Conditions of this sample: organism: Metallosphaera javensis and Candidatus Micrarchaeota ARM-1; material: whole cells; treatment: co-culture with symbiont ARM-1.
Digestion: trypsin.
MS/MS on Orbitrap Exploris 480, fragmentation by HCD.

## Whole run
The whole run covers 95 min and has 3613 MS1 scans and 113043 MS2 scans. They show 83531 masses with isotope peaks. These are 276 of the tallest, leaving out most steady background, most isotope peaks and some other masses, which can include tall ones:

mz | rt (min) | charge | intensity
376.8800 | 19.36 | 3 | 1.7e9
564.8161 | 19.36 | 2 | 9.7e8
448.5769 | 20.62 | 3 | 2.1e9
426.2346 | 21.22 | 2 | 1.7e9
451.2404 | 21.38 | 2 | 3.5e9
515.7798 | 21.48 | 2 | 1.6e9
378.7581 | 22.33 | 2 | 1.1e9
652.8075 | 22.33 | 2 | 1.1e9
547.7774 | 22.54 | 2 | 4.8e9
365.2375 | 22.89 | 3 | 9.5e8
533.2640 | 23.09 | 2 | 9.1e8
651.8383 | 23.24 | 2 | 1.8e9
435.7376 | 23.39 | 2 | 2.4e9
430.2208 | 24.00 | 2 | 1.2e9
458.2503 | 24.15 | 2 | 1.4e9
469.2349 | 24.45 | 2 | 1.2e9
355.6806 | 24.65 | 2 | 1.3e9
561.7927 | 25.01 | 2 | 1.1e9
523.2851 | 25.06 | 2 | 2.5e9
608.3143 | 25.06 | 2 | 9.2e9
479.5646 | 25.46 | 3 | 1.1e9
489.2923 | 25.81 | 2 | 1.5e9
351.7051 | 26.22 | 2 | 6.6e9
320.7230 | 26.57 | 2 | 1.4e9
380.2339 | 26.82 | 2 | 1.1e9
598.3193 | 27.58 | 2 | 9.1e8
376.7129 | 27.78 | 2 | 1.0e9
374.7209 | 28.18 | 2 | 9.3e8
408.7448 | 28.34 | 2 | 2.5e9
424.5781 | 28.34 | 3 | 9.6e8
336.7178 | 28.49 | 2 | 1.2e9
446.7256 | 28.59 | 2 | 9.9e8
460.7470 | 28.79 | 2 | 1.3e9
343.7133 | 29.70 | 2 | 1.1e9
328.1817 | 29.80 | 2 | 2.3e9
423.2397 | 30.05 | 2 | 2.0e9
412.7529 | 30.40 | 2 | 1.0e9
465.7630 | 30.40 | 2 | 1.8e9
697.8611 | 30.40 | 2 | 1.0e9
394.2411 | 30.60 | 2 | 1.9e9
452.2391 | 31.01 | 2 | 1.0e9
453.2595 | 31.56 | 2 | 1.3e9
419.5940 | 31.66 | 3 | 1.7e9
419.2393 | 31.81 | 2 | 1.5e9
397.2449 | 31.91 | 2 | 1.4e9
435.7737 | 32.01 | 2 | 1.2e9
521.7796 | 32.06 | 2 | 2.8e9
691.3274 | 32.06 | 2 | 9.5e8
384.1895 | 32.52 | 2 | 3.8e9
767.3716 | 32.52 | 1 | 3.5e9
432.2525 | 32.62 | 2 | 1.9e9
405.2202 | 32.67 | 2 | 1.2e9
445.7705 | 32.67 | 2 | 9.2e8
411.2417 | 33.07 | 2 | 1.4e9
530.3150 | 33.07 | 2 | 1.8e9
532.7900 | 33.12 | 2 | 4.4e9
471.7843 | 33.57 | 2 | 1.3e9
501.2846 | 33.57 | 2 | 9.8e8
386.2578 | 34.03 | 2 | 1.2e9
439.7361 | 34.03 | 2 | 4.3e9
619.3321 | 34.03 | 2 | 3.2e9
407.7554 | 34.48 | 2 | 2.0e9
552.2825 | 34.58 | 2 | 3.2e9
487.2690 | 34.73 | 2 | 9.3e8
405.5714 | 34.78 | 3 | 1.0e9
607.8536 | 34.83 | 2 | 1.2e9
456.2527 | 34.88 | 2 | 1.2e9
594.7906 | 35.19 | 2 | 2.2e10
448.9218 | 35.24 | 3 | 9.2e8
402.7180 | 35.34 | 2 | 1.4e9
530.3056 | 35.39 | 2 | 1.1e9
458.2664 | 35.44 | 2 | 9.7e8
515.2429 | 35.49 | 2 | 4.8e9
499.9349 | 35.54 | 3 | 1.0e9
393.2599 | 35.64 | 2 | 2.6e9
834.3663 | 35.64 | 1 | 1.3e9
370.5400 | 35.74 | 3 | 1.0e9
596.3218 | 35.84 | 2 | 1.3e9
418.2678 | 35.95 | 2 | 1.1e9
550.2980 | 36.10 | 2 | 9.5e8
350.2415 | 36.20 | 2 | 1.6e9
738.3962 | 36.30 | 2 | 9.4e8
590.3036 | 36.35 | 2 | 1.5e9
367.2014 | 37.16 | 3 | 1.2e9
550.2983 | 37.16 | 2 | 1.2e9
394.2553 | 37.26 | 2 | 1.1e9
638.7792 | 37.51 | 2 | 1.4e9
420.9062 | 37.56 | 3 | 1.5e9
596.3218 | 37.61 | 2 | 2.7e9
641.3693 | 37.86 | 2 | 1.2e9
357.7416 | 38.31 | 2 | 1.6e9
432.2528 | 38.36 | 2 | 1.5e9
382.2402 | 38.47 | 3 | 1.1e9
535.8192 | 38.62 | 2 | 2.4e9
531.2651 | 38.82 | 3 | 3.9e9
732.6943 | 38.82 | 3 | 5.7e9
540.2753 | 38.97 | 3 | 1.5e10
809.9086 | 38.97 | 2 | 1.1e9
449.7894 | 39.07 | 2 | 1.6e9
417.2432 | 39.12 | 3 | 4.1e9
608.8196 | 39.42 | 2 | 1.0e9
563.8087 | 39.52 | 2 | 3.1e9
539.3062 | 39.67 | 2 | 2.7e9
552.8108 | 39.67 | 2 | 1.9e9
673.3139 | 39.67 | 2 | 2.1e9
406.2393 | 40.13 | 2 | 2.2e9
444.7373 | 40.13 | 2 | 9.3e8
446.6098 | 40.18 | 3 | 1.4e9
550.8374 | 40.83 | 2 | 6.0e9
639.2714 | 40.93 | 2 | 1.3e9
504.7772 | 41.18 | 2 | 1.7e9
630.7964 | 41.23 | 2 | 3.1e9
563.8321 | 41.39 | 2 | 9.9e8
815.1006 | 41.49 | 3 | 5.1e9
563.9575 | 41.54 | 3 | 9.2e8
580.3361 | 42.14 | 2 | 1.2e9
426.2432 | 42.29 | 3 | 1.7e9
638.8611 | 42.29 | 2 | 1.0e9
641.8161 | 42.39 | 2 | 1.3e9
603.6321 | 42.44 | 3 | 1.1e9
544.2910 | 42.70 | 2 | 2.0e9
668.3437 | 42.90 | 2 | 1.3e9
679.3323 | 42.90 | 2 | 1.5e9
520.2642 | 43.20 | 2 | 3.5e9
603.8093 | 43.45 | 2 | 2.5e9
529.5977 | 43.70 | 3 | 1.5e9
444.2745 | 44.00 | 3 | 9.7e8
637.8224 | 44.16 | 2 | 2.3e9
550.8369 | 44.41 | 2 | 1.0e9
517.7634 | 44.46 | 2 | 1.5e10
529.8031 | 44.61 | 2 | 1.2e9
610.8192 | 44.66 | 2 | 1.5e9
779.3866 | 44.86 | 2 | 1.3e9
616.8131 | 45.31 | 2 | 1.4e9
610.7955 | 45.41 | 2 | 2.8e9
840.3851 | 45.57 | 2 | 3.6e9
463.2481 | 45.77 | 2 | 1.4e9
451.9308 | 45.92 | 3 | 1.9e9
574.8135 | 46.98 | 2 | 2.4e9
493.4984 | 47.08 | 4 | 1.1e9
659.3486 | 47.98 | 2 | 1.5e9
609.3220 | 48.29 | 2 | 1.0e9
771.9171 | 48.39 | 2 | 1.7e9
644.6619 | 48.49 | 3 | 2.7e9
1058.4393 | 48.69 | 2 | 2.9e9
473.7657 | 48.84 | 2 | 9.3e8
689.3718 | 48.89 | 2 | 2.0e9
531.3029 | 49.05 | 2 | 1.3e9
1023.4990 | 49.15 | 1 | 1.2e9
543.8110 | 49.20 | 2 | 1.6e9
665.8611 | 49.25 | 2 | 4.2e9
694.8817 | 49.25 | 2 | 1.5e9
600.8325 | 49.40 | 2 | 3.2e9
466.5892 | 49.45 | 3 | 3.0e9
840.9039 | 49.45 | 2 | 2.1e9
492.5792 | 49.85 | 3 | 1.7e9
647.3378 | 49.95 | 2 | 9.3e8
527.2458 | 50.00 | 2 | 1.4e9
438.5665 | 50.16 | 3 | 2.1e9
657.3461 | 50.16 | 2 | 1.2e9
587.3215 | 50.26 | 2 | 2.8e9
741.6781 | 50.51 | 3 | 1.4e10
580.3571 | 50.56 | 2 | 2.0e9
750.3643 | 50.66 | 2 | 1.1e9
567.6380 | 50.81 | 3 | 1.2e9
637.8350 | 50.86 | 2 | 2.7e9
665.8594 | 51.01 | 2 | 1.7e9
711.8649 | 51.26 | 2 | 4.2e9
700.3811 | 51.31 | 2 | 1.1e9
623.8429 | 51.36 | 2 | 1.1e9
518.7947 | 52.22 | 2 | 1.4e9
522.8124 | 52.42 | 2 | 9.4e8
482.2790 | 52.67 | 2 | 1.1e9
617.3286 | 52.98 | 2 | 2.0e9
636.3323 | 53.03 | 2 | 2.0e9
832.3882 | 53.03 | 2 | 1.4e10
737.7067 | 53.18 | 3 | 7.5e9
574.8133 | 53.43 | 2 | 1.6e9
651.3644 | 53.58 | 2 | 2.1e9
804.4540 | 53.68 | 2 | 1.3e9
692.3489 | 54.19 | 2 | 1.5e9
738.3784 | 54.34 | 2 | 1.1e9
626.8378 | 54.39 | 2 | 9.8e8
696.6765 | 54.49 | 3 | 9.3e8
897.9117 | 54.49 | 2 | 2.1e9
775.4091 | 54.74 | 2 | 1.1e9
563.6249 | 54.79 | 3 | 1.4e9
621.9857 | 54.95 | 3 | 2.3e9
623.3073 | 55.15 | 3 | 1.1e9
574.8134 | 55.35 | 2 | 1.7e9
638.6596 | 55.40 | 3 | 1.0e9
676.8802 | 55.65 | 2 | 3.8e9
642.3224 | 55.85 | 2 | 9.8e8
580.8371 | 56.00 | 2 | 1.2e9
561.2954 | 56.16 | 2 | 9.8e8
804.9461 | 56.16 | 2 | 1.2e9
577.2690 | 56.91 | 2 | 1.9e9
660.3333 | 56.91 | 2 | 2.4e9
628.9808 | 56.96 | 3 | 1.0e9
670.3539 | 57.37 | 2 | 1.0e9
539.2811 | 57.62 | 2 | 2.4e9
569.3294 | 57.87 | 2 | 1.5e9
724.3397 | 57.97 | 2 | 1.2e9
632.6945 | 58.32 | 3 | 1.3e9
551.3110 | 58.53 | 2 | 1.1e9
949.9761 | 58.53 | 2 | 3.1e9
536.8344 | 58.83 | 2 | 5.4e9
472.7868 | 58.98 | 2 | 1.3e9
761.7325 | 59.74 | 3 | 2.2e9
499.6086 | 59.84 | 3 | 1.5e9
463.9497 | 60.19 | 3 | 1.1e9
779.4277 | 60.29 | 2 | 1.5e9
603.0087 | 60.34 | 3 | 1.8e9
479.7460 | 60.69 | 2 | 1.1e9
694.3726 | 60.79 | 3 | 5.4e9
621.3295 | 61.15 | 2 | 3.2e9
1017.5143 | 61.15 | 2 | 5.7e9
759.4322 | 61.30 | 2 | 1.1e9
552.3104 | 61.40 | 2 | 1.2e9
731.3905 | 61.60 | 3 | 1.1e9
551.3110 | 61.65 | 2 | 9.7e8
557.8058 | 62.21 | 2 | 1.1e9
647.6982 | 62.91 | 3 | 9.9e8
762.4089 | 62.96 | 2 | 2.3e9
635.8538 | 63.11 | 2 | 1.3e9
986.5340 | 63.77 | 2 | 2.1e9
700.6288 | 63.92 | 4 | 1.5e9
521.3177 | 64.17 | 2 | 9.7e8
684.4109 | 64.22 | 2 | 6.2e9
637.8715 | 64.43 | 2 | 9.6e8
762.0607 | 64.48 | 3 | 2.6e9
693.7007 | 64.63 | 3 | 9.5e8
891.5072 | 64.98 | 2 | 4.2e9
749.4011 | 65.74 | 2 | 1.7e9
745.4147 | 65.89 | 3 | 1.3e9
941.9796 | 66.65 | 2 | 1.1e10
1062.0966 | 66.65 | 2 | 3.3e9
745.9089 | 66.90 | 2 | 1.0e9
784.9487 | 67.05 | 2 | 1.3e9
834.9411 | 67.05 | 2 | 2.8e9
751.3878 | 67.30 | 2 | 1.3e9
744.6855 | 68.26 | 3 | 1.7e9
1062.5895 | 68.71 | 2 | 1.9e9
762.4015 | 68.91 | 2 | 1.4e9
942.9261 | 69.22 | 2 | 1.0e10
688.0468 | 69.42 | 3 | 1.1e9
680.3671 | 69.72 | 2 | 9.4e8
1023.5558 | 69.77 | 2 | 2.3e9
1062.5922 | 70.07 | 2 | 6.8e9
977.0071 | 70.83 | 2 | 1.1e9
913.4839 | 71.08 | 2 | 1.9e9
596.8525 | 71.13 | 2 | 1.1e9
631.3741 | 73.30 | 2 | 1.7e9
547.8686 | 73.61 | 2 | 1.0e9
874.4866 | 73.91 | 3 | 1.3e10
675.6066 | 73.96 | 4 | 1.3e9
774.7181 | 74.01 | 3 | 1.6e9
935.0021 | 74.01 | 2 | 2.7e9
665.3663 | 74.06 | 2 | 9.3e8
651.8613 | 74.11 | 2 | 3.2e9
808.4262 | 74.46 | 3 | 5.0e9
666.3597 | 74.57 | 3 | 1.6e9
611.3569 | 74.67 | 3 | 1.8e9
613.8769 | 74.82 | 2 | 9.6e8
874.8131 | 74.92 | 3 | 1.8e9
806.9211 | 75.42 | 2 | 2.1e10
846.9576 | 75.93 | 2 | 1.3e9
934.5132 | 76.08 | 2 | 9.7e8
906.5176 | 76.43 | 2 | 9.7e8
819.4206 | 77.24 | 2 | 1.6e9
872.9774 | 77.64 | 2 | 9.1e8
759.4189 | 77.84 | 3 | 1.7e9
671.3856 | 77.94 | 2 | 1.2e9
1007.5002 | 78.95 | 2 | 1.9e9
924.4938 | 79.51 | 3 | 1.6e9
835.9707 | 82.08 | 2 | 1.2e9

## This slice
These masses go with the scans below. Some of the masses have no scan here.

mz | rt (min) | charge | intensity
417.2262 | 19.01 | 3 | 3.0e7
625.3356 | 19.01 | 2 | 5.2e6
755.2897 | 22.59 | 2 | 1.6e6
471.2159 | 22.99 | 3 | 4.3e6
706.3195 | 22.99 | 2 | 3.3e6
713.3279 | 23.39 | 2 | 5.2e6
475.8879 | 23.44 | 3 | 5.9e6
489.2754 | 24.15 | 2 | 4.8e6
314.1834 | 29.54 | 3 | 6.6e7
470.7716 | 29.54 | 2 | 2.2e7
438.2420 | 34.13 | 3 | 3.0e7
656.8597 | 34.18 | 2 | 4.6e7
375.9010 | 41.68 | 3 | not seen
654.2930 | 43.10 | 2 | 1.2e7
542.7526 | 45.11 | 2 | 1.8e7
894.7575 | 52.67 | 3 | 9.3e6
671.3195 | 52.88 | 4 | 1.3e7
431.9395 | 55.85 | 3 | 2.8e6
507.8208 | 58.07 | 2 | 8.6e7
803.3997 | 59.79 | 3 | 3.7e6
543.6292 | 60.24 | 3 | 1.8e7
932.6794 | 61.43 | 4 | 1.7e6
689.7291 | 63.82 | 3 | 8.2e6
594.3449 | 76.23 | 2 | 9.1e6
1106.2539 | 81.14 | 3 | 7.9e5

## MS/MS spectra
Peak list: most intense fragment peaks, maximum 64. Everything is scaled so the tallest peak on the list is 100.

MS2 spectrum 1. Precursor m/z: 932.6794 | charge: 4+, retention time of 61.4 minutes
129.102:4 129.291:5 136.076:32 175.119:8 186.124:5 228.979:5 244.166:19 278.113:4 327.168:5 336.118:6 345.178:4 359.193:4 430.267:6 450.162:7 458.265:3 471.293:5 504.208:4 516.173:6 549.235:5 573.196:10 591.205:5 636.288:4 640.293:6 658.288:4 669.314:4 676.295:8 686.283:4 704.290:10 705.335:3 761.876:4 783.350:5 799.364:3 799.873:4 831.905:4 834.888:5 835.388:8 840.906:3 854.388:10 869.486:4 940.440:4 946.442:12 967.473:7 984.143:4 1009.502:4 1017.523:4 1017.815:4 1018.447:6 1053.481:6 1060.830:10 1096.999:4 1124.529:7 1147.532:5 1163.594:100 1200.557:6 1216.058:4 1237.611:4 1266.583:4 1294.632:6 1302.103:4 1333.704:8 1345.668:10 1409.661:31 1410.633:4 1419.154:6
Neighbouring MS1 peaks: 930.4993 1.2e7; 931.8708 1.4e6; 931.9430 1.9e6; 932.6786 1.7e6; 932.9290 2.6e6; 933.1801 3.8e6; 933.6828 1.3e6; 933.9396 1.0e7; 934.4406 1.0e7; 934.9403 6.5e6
Candidates, best first:
* DGYNVETISFATHTGTHIDAPYHFDEYGVT(fo)VDK (0.30)
Peak identities: 1053.481 y9, 1200.557 y10, 669.314 y11++, 799.364 y13++, 834.888 y14++, 336.118 b3, 450.162 b4, 549.235 b5, 129.102 y1-H2O, 940.440 y16-NH3++, 1409.661 y25-H2O++, 136.076 Imm-Y, 799.873 y13++ M+1, 835.388 y14++ M+1

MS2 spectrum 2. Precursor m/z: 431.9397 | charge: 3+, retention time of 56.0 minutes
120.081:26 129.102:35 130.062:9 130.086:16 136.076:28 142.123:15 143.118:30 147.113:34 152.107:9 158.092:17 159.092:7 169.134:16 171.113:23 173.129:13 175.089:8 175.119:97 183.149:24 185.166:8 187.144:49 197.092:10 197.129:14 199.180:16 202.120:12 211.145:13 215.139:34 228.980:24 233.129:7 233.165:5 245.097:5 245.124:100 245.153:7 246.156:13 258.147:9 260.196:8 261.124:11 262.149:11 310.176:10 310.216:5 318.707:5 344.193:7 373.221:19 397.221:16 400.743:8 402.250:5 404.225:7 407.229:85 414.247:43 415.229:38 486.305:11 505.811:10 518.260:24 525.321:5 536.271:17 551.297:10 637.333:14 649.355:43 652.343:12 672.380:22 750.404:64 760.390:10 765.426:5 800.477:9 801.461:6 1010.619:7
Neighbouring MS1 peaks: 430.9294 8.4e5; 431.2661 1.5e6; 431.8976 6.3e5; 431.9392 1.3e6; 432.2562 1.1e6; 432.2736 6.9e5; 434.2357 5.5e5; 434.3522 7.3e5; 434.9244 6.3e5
Candidates, best first:
* LGIPLKWIPTR (0.99)
Peak identities: 175.119 y1, 373.221 y3, 486.305 y4, 672.380 y5, 800.477 y6, 400.743 y6++, 1010.619 y8, 505.811 y8++, 171.113 b2, 158.092 y1-NH3, 143.118 a2, 397.221 internal WIP, 525.321 internal PLKW, 159.092 Imm-W

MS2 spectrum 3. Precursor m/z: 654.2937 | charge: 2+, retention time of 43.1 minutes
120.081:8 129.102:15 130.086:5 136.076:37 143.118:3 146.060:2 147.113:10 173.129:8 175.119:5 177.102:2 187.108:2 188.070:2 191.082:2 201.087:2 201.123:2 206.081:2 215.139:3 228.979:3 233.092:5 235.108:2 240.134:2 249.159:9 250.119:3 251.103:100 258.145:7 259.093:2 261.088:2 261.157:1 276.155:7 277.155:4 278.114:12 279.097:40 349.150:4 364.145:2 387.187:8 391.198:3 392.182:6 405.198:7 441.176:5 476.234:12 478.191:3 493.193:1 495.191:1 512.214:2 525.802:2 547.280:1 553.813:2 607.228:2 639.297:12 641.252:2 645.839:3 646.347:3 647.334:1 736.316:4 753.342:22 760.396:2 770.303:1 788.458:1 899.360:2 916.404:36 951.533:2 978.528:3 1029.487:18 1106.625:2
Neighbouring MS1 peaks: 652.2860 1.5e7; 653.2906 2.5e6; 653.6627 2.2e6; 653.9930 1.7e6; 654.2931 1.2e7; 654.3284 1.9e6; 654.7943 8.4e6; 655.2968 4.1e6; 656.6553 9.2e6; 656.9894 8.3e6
Candidates, best first:
* DYLYNYAEEK (0.99)
Peak identities: 147.113 y1, 276.155 y2, 405.198 y3, 476.234 y4, 639.297 y5, 753.342 y6, 916.404 y7, 1029.487 y8, 279.097 b2, 392.182 b3, 129.102 y1-H2O, 130.086 y1-NH3, 258.145 y2-H2O, 387.187 y3-H2O, 736.316 y6-NH3, 261.088 b2-H2O, 251.103 a2, 201.087 internal AE, 235.108 internal YA, 249.159 internal YL-CO, 250.119 internal YN-CO, 259.093 internal EE, 277.155 internal YL, 278.114 internal YN, 349.150 internal NYA, 391.198 internal LYN, 441.176 internal YNY, 478.191 internal NYAE, 493.193 internal YAEE, 512.214 internal YNYA, 136.076 Imm-Y

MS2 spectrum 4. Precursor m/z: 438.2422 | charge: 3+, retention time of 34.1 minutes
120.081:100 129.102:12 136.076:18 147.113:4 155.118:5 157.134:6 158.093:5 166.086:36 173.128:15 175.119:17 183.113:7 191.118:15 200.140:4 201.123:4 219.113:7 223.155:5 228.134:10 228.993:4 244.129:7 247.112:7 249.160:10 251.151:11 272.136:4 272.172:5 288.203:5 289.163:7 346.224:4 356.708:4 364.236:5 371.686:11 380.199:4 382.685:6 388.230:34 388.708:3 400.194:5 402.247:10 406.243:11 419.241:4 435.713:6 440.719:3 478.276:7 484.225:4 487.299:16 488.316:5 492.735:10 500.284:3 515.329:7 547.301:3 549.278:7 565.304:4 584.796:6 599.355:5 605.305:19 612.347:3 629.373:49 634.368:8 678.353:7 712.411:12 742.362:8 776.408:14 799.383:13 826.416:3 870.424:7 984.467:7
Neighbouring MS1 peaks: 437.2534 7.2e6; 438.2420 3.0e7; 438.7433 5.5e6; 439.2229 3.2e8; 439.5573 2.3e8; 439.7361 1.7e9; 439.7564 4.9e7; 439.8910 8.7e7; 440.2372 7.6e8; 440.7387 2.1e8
Candidates, best first:
* HLLNSNFVVNR (0.99)
Peak identities: 175.119 y1, 289.163 y2, 388.230 y3, 487.299 y4, 634.368 y5, 251.151 b2, 364.236 b3, 478.276 b4, 565.304 b5, 826.416 b7, 158.093 y1-NH3, 272.136 y2-NH3, 346.224 b3-H2O, 547.301 b5-H2O, 223.155 a2, 120.081 Imm-F

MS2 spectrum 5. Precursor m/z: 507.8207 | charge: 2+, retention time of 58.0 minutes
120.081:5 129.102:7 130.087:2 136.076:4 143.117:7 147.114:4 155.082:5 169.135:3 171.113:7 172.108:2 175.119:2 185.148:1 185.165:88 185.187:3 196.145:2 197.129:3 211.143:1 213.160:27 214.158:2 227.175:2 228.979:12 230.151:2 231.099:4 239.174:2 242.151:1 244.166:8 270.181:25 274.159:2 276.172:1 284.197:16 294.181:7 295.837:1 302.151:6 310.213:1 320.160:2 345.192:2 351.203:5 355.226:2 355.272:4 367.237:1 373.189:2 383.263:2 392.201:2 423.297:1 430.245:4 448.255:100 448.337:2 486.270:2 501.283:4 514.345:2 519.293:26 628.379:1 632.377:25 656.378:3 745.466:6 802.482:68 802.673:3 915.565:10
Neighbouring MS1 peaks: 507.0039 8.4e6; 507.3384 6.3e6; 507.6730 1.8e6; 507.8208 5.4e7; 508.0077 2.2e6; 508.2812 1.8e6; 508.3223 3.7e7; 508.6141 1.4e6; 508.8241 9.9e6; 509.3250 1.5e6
Candidates, best first:
* VLGLLAPGFK (0.99)
Peak identities: 147.114 y1, 294.181 y2, 351.203 y3, 448.255 y4, 519.293 y5, 632.377 y6, 745.466 y7, 802.482 y8, 915.565 y9, 213.160 b2, 270.181 b3, 383.263 b4, 129.102 y1-H2O, 130.087 y1-NH3, 276.172 y2-H2O, 430.245 y4-H2O, 185.165 a2, 355.272 a4, 143.117 internal LG-CO, 155.082 internal PG, 171.113 internal LG, 227.175 internal LL, 284.197 internal LGL, 302.151 internal PGF, 373.189 internal APGF, 120.081 Imm-F

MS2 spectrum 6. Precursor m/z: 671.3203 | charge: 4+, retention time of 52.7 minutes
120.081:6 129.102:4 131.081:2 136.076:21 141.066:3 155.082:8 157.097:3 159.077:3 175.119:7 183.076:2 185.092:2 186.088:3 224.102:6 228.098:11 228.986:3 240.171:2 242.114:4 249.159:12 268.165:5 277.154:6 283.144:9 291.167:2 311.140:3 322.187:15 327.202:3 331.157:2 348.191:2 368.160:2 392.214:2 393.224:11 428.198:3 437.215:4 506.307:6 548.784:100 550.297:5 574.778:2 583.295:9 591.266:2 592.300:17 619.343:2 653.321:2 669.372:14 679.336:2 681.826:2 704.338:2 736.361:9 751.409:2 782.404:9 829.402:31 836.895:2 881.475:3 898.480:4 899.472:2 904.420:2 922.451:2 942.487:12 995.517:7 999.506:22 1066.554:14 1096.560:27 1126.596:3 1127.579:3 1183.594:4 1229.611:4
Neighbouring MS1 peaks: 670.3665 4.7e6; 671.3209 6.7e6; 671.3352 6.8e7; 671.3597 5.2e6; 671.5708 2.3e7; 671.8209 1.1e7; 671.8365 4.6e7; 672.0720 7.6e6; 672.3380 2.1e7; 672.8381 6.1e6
Candidates, best first:
* YFGFTIEAAH(ox)HEVATAGQGEIDFR (0.15)
* YFGFTIEAAHH(ox)EVATAGQGEIDFR (0.15)
Peak identities for the first candidate: 175.119 y1, 322.187 y2, 437.215 y3, 550.297 y4, 679.336 y5, 736.361 y6, 311.140 b2, 368.160 b3, 904.420 y8-NH3, 836.895 b15-H2O++, 283.144 a2, 120.081 Imm-F, 136.076 Imm-Y

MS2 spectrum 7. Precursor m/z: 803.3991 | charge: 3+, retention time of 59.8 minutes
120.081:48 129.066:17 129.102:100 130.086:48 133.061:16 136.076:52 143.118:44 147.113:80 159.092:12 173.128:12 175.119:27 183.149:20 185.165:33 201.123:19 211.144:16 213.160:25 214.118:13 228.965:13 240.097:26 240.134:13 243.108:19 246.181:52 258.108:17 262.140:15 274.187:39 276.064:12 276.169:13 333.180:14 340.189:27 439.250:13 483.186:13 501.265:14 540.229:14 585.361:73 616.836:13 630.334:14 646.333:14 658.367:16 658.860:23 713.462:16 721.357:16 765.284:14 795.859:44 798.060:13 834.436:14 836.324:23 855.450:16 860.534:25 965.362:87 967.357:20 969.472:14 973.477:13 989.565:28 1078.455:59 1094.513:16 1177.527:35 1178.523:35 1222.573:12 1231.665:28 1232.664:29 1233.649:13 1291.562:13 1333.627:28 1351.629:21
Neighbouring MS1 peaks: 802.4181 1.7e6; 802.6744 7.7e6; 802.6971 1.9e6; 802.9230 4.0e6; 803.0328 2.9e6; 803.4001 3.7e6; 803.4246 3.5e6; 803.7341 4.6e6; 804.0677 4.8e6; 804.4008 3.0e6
Candidates, best first:
* DC(cam)SEK(me)MAELVNQEFKPLEVK (0.65)
* DC(cam)SE(me)KMAELVNQEFKPLEVK (0.20)
Peak identities for the first candidate: 147.113 y1, 246.181 y2, 585.361 y5, 713.462 y6, 860.534 y7, 989.565 y8, 1231.665 y10, 276.064 b2, 765.284 b6, 836.324 b7, 965.362 b8, 483.186 b8++, 1078.455 b9, 1177.527 b10, 1291.562 b11, 129.102 y1-H2O, 130.086 y1-NH3, 340.189 internal PLE, 120.081 Imm-F, 1178.523 b10 M+1, 1232.664 y10 M+1

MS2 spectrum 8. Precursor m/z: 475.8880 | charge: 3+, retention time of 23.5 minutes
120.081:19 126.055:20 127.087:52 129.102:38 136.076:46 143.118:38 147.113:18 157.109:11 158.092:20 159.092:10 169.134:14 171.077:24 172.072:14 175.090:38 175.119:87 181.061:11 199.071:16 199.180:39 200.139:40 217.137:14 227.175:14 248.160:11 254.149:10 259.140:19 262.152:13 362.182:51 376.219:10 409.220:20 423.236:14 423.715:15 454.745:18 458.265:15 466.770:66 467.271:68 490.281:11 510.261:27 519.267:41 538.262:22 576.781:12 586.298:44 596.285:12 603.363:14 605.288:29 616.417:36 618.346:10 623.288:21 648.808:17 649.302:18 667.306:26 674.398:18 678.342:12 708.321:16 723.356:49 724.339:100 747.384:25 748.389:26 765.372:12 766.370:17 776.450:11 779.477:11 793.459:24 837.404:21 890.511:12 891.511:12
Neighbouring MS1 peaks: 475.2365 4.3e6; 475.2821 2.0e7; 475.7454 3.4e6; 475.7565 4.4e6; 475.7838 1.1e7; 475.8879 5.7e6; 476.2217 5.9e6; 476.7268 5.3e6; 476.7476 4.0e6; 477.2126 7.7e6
Candidates, best first:
* ESGDEK(me)VEEFSR (0.85)
Peak identities: 175.119 y1, 262.152 y2, 409.220 y3, 538.262 y4, 667.306 y5, 766.370 y6, 454.745 y7++, 519.267 y8++, 576.781 y9++, 605.288 y10++, 648.808 y11++, 157.109 y1-H2O, 158.092 y1-NH3, 510.261 y8-H2O++, 596.285 y10-H2O++, 199.071 b2-H2O, 120.081 Imm-F

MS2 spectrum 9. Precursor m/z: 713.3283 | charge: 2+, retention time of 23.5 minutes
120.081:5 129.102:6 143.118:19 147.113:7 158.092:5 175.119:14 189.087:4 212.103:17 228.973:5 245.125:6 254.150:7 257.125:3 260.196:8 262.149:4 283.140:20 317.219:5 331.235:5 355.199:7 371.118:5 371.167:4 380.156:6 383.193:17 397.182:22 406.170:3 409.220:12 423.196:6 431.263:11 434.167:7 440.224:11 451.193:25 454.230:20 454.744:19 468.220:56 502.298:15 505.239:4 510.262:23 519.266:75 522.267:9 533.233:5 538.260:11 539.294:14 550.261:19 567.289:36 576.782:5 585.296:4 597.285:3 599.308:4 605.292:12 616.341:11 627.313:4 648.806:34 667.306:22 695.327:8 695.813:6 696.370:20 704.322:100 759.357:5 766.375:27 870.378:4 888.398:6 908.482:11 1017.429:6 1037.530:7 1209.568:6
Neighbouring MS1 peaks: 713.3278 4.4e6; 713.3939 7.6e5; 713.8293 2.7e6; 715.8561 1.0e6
The same neutral mass as scan 8, in a different charge state and at about the same time. Shared peaks include that scan's y4, y5, y6, y7++, y8++, y9++, y10++ and y11++.
Candidates, best first:
* ESGDEK(me)VEEFSR (0.90)
Peak identities: 175.119 y1, 262.149 y2, 409.220 y3, 538.260 y4, 667.306 y5, 766.375 y6, 908.482 y7, 454.744 y7++, 1037.530 y8, 519.266 y8++, 576.782 y9++, 1209.568 y10, 605.292 y10++, 648.806 y11++, 759.357 b7, 888.398 b8, 1017.429 b9, 158.092 y1-NH3, 245.125 y2-NH3, 510.262 y8-H2O++, 371.118 b4-H2O, 870.378 b8-H2O, 189.087 a2, 704.322 parent-H2O++, 120.081 Imm-F

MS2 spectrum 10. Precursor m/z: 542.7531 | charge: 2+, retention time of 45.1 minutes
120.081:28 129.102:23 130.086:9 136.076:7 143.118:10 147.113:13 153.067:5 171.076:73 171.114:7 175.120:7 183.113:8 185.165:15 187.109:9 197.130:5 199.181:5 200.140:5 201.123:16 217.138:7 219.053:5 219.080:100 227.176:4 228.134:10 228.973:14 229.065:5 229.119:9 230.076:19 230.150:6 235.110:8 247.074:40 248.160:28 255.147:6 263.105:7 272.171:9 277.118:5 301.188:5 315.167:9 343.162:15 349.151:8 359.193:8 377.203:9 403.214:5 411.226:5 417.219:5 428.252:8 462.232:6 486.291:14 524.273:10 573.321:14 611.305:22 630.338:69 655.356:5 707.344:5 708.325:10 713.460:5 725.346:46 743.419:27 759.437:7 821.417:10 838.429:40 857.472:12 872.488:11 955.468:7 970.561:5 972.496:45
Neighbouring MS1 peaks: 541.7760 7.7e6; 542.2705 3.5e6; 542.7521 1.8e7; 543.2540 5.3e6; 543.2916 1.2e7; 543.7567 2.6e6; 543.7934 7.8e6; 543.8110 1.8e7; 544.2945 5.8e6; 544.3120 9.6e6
Candidates, best first:
* DMLNSFETK (0.99)
Peak identities: 147.113 y1, 248.160 y2, 377.203 y3, 524.273 y4, 611.305 y5, 725.346 y6, 838.429 y7, 247.074 b2, 129.102 y1-H2O, 130.086 y1-NH3, 230.150 y2-H2O, 359.193 y3-H2O, 708.325 y6-NH3, 229.065 b2-H2O, 219.080 a2, 315.167 internal LNS, 349.151 internal NSF, 462.232 internal LNSF, 120.081 Imm-F

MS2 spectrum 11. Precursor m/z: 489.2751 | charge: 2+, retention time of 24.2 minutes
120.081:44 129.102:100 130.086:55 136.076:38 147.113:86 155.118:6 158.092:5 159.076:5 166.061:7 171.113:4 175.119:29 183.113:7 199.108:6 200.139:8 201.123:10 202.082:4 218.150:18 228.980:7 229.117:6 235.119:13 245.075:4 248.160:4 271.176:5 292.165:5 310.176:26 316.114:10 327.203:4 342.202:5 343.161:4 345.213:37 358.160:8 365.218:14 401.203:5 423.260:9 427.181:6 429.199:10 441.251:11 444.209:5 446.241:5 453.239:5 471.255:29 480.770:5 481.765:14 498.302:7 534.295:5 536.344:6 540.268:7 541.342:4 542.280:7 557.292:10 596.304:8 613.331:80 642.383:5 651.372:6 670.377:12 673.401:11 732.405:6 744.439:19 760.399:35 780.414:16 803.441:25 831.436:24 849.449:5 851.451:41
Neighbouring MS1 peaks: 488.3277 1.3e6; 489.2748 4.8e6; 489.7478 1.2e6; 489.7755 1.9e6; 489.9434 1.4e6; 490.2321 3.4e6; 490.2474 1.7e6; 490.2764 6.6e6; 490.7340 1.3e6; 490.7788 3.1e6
Candidates, best first: no confident match

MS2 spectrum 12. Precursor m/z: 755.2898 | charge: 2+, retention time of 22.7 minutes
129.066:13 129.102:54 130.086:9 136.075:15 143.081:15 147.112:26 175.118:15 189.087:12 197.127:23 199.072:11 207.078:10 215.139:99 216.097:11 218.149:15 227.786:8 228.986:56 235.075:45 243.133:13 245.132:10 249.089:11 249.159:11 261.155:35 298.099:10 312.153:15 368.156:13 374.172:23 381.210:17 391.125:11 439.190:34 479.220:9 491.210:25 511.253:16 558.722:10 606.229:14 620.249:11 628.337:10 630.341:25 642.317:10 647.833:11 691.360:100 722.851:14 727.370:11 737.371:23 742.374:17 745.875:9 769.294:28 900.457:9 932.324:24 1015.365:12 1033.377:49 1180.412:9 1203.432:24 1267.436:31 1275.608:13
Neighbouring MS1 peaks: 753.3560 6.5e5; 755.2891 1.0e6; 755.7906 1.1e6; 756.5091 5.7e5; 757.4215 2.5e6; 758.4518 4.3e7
Candidates, best first: unassigned

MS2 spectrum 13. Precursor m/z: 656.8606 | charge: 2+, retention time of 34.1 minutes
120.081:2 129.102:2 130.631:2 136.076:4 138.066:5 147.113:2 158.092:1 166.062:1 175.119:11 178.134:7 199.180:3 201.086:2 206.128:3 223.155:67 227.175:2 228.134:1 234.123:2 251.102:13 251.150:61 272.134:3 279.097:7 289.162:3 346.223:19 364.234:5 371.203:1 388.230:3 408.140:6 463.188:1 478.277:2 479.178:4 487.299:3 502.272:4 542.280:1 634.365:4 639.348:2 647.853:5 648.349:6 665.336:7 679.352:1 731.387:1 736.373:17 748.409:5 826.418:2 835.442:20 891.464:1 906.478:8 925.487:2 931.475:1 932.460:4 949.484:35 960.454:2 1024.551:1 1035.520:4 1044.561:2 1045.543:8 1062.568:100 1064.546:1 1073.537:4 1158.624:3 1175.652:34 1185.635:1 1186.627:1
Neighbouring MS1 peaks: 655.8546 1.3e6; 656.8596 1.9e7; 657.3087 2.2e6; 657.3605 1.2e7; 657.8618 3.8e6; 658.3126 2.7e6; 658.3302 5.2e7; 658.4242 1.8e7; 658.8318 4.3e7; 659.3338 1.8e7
The same neutral mass as scan 4, in a different charge state and at about the same time. Shared peaks include scan 4's b3, b4, b7, y1, y2, y3, y4 and y5.
Candidates, best first:
* HLLNSNFVVNR (0.99)
Peak identities: 175.119 y1, 289.162 y2, 388.230 y3, 487.299 y4, 634.365 y5, 748.409 y6, 835.442 y7, 949.484 y8, 1062.568 y9, 1175.652 y10, 251.150 b2, 364.234 b3, 478.277 b4, 679.352 b6, 826.418 b7, 925.487 b8, 1024.551 b9, 158.092 y1-NH3, 272.134 y2-NH3, 371.203 y3-NH3, 731.387 y6-NH3, 931.475 y8-H2O, 932.460 y8-NH3, 1044.561 y9-H2O, 1045.543 y9-NH3, 1158.624 y10-NH3, 346.223 b3-H2O, 223.155 a2, 647.853 parent-H2O++, 648.349 parent-NH3++, 199.180 internal LL-CO, 227.175 internal LL, 228.134 internal LN, 120.081 Imm-F

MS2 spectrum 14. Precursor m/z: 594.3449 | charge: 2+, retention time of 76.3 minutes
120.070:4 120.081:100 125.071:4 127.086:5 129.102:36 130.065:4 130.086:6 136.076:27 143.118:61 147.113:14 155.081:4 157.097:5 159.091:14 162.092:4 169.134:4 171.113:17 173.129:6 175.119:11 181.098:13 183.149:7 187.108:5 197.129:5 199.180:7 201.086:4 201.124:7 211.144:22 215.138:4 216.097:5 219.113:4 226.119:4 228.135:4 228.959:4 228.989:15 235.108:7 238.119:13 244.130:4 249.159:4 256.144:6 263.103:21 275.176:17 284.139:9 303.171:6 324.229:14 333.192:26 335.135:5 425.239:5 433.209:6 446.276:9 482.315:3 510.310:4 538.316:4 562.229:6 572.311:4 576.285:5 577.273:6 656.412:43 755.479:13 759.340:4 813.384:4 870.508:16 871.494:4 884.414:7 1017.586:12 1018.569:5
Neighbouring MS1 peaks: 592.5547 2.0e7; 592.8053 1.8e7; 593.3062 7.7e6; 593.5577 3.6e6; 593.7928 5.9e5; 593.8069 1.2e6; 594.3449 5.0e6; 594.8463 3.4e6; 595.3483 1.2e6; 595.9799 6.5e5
Candidates, best first:
* GLFDVPLIWK (0.99)
Peak identities: 147.113 y1, 333.192 y2, 446.276 y3, 656.412 y5, 755.479 y6, 870.508 y7, 1017.586 y8, 171.113 b2, 433.209 b4, 129.102 y1-H2O, 130.086 y1-NH3, 143.118 a2, 169.134 internal VP-CO, 183.149 internal PL-CO, 197.129 internal VP, 211.144 internal PL, 235.108 internal FD-CO, 263.103 internal FD, 324.229 internal PLI, 425.239 internal DVPL, 510.310 internal PLIW, 120.081 Imm-F, 159.091 Imm-W

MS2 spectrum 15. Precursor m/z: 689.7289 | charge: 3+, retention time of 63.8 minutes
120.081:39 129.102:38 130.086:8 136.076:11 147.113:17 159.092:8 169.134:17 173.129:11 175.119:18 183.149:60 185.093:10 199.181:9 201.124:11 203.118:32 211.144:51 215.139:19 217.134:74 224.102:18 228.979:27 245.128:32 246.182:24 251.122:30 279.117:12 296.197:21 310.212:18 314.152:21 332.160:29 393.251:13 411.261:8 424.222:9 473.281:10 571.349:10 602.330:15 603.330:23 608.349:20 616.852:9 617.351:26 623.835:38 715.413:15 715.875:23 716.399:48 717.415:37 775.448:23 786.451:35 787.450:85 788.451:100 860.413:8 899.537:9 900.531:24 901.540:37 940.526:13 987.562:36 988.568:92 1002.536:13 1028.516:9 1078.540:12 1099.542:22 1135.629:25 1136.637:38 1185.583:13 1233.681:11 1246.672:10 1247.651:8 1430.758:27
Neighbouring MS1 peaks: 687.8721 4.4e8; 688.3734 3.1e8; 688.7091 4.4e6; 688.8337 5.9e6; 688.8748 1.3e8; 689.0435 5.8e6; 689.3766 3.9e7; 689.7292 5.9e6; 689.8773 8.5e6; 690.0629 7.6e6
Candidates, best first:
* PLVTIIPSPFSESKPIDVK (0.99)
Peak identities: 147.113 y1, 246.182 y2, 571.349 y5, 1246.672 y11, 623.835 y11++, 1430.758 y13, 715.875 y13++, 211.144 b2, 310.212 b3, 411.261 b4, 129.102 y1-H2O, 130.086 y1-NH3, 393.251 b4-H2O, 788.451 b15-H2O++, 183.149 a2, 314.152 internal SPF-H2O, 332.160 internal SPF, 120.081 Imm-F

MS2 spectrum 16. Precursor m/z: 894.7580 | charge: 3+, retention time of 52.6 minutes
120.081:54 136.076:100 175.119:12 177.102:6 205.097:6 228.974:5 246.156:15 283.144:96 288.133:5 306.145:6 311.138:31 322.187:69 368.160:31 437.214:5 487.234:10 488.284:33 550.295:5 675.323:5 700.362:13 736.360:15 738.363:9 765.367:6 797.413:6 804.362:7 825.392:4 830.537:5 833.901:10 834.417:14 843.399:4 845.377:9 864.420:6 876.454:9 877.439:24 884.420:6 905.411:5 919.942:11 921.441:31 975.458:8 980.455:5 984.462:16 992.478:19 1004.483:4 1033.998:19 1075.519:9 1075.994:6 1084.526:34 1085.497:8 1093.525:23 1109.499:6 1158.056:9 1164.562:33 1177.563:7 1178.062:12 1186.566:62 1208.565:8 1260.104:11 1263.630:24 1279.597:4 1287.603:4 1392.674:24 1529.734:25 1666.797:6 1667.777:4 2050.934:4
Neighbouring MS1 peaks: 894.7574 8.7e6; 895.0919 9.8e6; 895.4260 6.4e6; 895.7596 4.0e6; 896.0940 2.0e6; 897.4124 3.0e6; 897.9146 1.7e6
Candidates, best first: no peptide assigned

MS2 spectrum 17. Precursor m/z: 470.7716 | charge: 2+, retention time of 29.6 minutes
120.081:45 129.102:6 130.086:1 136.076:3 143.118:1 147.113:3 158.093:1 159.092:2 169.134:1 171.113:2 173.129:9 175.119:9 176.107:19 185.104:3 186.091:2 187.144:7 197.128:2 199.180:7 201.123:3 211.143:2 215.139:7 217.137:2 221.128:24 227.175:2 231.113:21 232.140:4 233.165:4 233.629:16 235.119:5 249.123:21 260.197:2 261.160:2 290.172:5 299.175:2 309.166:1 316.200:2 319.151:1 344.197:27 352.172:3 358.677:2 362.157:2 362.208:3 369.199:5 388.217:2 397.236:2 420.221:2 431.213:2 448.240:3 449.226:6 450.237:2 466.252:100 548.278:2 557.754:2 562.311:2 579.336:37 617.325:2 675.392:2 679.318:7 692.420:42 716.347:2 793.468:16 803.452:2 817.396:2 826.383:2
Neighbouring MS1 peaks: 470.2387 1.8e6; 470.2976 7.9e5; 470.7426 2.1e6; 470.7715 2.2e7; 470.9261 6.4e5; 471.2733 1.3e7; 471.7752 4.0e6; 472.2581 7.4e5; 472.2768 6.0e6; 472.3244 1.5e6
Candidates, best first:
* FTLLPHGR (0.99)
Peak identities: 175.119 y1, 232.140 y2, 369.199 y3, 466.252 y4, 233.629 y4++, 579.336 y5, 290.172 y5++, 692.420 y6, 793.468 y7, 397.236 y7++, 249.123 b2, 362.208 b3, 158.093 y1-NH3, 352.172 y3-NH3, 448.240 y4-H2O, 449.226 y4-NH3, 562.311 y5-NH3, 675.392 y6-NH3, 231.113 b2-H2O, 344.197 b3-H2O, 221.128 a2, 187.144 internal TL-CO, 197.128 internal TL-H2O, 199.180 internal LL-CO, 211.143 internal LP, 215.139 internal TL, 227.175 internal LL, 235.119 internal PH, 120.081 Imm-F

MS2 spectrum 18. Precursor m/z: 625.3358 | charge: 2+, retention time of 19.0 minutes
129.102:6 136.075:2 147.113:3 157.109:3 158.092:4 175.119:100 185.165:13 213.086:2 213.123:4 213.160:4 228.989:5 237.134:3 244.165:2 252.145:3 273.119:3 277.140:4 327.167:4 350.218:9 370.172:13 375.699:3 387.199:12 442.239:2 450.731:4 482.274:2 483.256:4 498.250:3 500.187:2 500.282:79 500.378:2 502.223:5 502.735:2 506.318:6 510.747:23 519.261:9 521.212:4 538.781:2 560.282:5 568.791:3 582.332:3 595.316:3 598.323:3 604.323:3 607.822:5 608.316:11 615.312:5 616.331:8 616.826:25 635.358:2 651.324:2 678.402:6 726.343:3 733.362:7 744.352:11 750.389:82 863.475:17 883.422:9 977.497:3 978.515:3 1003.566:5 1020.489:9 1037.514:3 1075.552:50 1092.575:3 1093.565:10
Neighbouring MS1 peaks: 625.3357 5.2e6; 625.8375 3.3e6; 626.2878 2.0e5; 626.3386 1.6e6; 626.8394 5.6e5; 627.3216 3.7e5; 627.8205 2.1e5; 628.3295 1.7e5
Candidates, best first:
* LVHREDLPDR (0.99)
Peak identities: 175.119 y1, 387.199 y3, 500.282 y4, 615.312 y5, 744.352 y6, 450.731 y7++, 1037.514 y8, 519.261 y8++, 568.791 y9++, 213.160 b2, 350.218 b3, 506.318 b4, 635.358 b5, 750.389 b6, 375.699 b6++, 863.475 b7, 1075.552 b9, 157.109 y1-H2O, 158.092 y1-NH3, 273.119 y2-NH3, 370.172 y3-NH3, 482.274 y4-H2O, 483.256 y4-NH3, 726.343 y6-H2O, 883.422 y7-NH3, 1020.489 y8-NH3, 510.747 y8-NH3++, 560.282 y9-NH3++, 733.362 b6-NH3, 185.165 a2, 616.331 parent-H2O++, 616.826 parent-NH3++, 213.086 internal PD, 237.134 internal VH

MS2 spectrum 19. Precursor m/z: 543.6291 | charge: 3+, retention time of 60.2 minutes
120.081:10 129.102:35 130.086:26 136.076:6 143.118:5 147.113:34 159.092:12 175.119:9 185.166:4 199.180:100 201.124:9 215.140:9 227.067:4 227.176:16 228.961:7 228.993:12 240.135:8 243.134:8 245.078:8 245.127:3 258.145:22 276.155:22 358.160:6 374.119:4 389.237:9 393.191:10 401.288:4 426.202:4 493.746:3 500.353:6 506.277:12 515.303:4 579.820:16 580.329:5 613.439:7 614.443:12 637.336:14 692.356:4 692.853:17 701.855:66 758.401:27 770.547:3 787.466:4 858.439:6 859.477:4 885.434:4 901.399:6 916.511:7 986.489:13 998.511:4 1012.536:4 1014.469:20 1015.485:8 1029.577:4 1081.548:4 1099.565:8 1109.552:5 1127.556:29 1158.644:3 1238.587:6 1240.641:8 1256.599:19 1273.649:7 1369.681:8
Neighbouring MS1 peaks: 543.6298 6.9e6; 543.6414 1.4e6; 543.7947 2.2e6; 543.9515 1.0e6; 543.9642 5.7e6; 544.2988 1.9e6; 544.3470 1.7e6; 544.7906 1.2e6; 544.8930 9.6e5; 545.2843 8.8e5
Candidates, best first:
* LIEDELERELLEK (0.99)
Peak identities: 147.113 y1, 276.155 y2, 389.237 y3, 787.466 y6, 916.511 y7, 515.303 y8++, 1158.644 y9, 579.820 y9++, 1273.649 y10, 637.336 y10++, 701.855 y11++, 758.401 y12++, 227.176 b2, 998.511 b8, 1127.556 b9, 1240.641 b10, 129.102 y1-H2O, 130.086 y1-NH3, 258.145 y2-H2O, 692.853 y11-H2O++, 1109.552 b9-H2O, 199.180 a2, 1099.565 a9, 215.140 internal IE-CO, 227.067 internal ED-H2O, 243.134 internal IE, 245.078 internal ED, 358.160 internal IED, 374.119 internal EDE

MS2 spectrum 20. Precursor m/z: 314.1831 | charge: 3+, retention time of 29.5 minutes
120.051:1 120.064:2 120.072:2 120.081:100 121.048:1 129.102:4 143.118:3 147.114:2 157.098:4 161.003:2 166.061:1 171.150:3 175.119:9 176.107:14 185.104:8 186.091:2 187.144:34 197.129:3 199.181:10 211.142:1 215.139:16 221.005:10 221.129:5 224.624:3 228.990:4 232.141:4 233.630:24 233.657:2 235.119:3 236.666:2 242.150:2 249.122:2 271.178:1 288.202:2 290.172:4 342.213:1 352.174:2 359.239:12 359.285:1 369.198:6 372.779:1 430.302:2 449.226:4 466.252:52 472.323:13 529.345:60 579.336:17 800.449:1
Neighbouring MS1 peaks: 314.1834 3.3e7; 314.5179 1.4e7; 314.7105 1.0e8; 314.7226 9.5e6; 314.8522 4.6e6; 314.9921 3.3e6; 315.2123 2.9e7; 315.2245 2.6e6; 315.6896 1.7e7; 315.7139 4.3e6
The same neutral mass as scan 17, in a different charge state and at about the same time. Recurring here: that scan's b2, y1, y2, y3, y4, y4++, y5 and y5++.
Candidates, best first:
* FTLLPHGR (0.99)
Peak identities: 175.119 y1, 232.141 y2, 369.198 y3, 185.104 y3++, 466.252 y4, 233.630 y4++, 579.336 y5, 290.172 y5++, 249.122 b2, 352.174 y3-NH3, 449.226 y4-NH3, 221.129 a2, 187.144 internal TL-CO, 197.129 internal TL-H2O, 215.139 internal TL, 235.119 internal PH, 120.081 Imm-F

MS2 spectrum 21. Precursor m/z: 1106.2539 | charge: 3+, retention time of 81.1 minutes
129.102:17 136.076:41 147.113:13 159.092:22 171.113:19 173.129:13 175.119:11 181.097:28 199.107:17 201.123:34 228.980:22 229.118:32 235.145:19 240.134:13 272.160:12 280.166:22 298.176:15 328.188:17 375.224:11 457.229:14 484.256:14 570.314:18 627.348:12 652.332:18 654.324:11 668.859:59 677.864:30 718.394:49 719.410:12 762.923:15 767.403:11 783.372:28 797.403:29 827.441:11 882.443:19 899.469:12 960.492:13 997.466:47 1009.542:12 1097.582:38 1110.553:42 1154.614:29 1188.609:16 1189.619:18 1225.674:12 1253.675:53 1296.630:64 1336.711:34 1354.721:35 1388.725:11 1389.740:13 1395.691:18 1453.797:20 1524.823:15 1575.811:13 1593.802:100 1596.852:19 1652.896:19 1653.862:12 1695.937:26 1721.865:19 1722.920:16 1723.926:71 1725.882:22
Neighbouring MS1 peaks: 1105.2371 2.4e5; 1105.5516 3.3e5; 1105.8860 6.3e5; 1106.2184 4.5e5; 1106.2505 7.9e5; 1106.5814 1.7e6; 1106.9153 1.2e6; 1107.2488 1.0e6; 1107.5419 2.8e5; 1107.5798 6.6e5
Candidates, best first:
* DLVELIK(me)EEGVTLAAGAPTVWIDVMNYVEK (0.35)
* DLVELIKE(me)EGVTLAAGAPTVWIDVMNYVEK (0.10)
* DLVELIKEE(me)GVTLAAGAPTVWIDVMNYVEK (0.10)
Peak identities for the first candidate: 147.113 y1, 375.224 y3, 652.332 y5, 783.372 y6, 882.443 y7, 997.466 y8, 1110.553 y9, 1296.630 y10, 1395.691 y11, 1593.802 y13, 797.403 y13++, 1721.865 y15, 229.118 b2, 328.188 b3, 457.229 b4, 570.314 b5, 1453.797 b13, 762.923 b14++, 1652.896 b16, 1723.926 b17, 129.102 y1-H2O, 1575.811 y13-H2O, 718.394 b13-H2O++, 201.123 a2, 171.113 internal PT-CO, 181.097 internal PT-H2O, 199.107 internal PT, 272.160 internal K(me)E, 280.166 internal PTV-H2O, 298.176 internal PTV, 484.256 internal PTVW, 136.076 Imm-Y, 159.092 Imm-W

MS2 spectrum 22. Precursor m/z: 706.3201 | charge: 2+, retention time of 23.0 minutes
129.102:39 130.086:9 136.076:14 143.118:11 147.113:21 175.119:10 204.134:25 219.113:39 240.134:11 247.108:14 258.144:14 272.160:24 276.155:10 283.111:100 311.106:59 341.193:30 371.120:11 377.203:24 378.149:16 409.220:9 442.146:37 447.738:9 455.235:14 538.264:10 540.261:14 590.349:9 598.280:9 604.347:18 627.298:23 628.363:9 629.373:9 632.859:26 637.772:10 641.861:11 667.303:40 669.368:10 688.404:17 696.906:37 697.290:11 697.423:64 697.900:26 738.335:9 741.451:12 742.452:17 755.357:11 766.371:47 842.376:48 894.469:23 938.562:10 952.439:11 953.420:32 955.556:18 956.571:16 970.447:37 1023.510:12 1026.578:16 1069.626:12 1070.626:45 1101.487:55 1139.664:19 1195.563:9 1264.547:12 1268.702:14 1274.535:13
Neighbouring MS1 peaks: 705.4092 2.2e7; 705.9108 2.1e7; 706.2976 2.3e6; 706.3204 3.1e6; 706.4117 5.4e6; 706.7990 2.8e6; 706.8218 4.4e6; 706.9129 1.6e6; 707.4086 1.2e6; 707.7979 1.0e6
Against scan 9, this peptide measures about 14.02 Da lighter. Shared peaks include that scan's y1, y3, y4, y5 and y6. Moved by the same mass, divided by the ion's charge: that scan's y7 to 894.469, y7++ to 447.738, y8 to 1023.510, y10 to 1195.563, y10++ to 598.280.
Candidates, best first:
* ESGDEKVEEFSR (0.90)
Peak identities: 175.119 y1, 409.220 y3, 538.264 y4, 667.303 y5, 766.371 y6, 894.469 y7, 447.738 y7++, 1023.510 y8, 1195.563 y10, 598.280 y10++, 371.120 b4-H2O

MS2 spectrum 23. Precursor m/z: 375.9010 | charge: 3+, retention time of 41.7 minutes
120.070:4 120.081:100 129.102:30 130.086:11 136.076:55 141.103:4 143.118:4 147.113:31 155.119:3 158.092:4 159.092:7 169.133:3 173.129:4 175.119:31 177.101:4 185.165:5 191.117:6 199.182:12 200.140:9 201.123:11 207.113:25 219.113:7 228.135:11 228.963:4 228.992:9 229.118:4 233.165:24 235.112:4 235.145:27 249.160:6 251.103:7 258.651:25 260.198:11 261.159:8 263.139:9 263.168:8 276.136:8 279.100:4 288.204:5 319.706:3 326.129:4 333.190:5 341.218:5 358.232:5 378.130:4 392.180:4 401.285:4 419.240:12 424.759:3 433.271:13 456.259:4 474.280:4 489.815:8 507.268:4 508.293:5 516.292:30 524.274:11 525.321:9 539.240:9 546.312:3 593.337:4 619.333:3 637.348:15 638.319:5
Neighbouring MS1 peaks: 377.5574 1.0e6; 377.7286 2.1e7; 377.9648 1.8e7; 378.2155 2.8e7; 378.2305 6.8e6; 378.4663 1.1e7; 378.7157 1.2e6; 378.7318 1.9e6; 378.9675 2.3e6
Candidates, best first:
* FLNLLPPRR (0.65)
Peak identities: 175.119 y1, 525.321 y4, 263.168 y4++, 319.706 y5++, 433.271 y7++, 489.815 y8++, 261.159 b2, 158.092 y1-NH3, 508.293 y4-NH3, 424.759 y7-NH3++, 233.165 a2, 341.218 internal LNL, 120.081 Imm-F

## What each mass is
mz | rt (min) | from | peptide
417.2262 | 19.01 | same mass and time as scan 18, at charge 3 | LVHREDLPDR
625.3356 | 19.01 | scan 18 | LVHREDLPDR
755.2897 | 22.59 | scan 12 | unknown
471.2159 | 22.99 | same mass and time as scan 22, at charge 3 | ESGDEKVEEFSR
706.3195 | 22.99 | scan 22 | ESGDEKVEEFSR
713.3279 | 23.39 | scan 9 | ESGDEK(me)VEEFSR
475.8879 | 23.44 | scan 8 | ESGDEK(me)VEEFSR
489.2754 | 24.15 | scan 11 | unknown
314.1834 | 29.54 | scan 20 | FTLLPHGR
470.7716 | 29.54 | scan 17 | FTLLPHGR
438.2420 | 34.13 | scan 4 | HLLNSNFVVNR
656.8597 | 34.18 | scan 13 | HLLNSNFVVNR
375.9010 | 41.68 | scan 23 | FLNLLPPRR (uncertain)
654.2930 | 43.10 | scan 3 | DYLYNYAEEK
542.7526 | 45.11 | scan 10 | DMLNSFETK
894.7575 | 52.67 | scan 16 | unknown
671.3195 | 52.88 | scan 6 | YFGFTIEAAH(ox)HEVATAGQGEIDFR (only a guess)
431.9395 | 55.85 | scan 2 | LGIPLKWIPTR
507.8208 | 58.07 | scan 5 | VLGLLAPGFK
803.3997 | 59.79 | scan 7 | DC(cam)SEK(me)MAELVNQEFKPLEVK (site uncertain)
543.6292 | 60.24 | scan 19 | LIEDELERELLEK
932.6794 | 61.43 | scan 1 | DGYNVETISFATHTGTHIDAPYHFDEYGVT(fo)VDK (only a guess)
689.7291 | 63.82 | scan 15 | PLVTIIPSPFSESKPIDVK
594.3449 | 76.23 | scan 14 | GLFDVPLIWK
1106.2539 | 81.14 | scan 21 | DLVELIK(me)EEGVTLAAGAPTVWIDVMNYVEK (only a guess)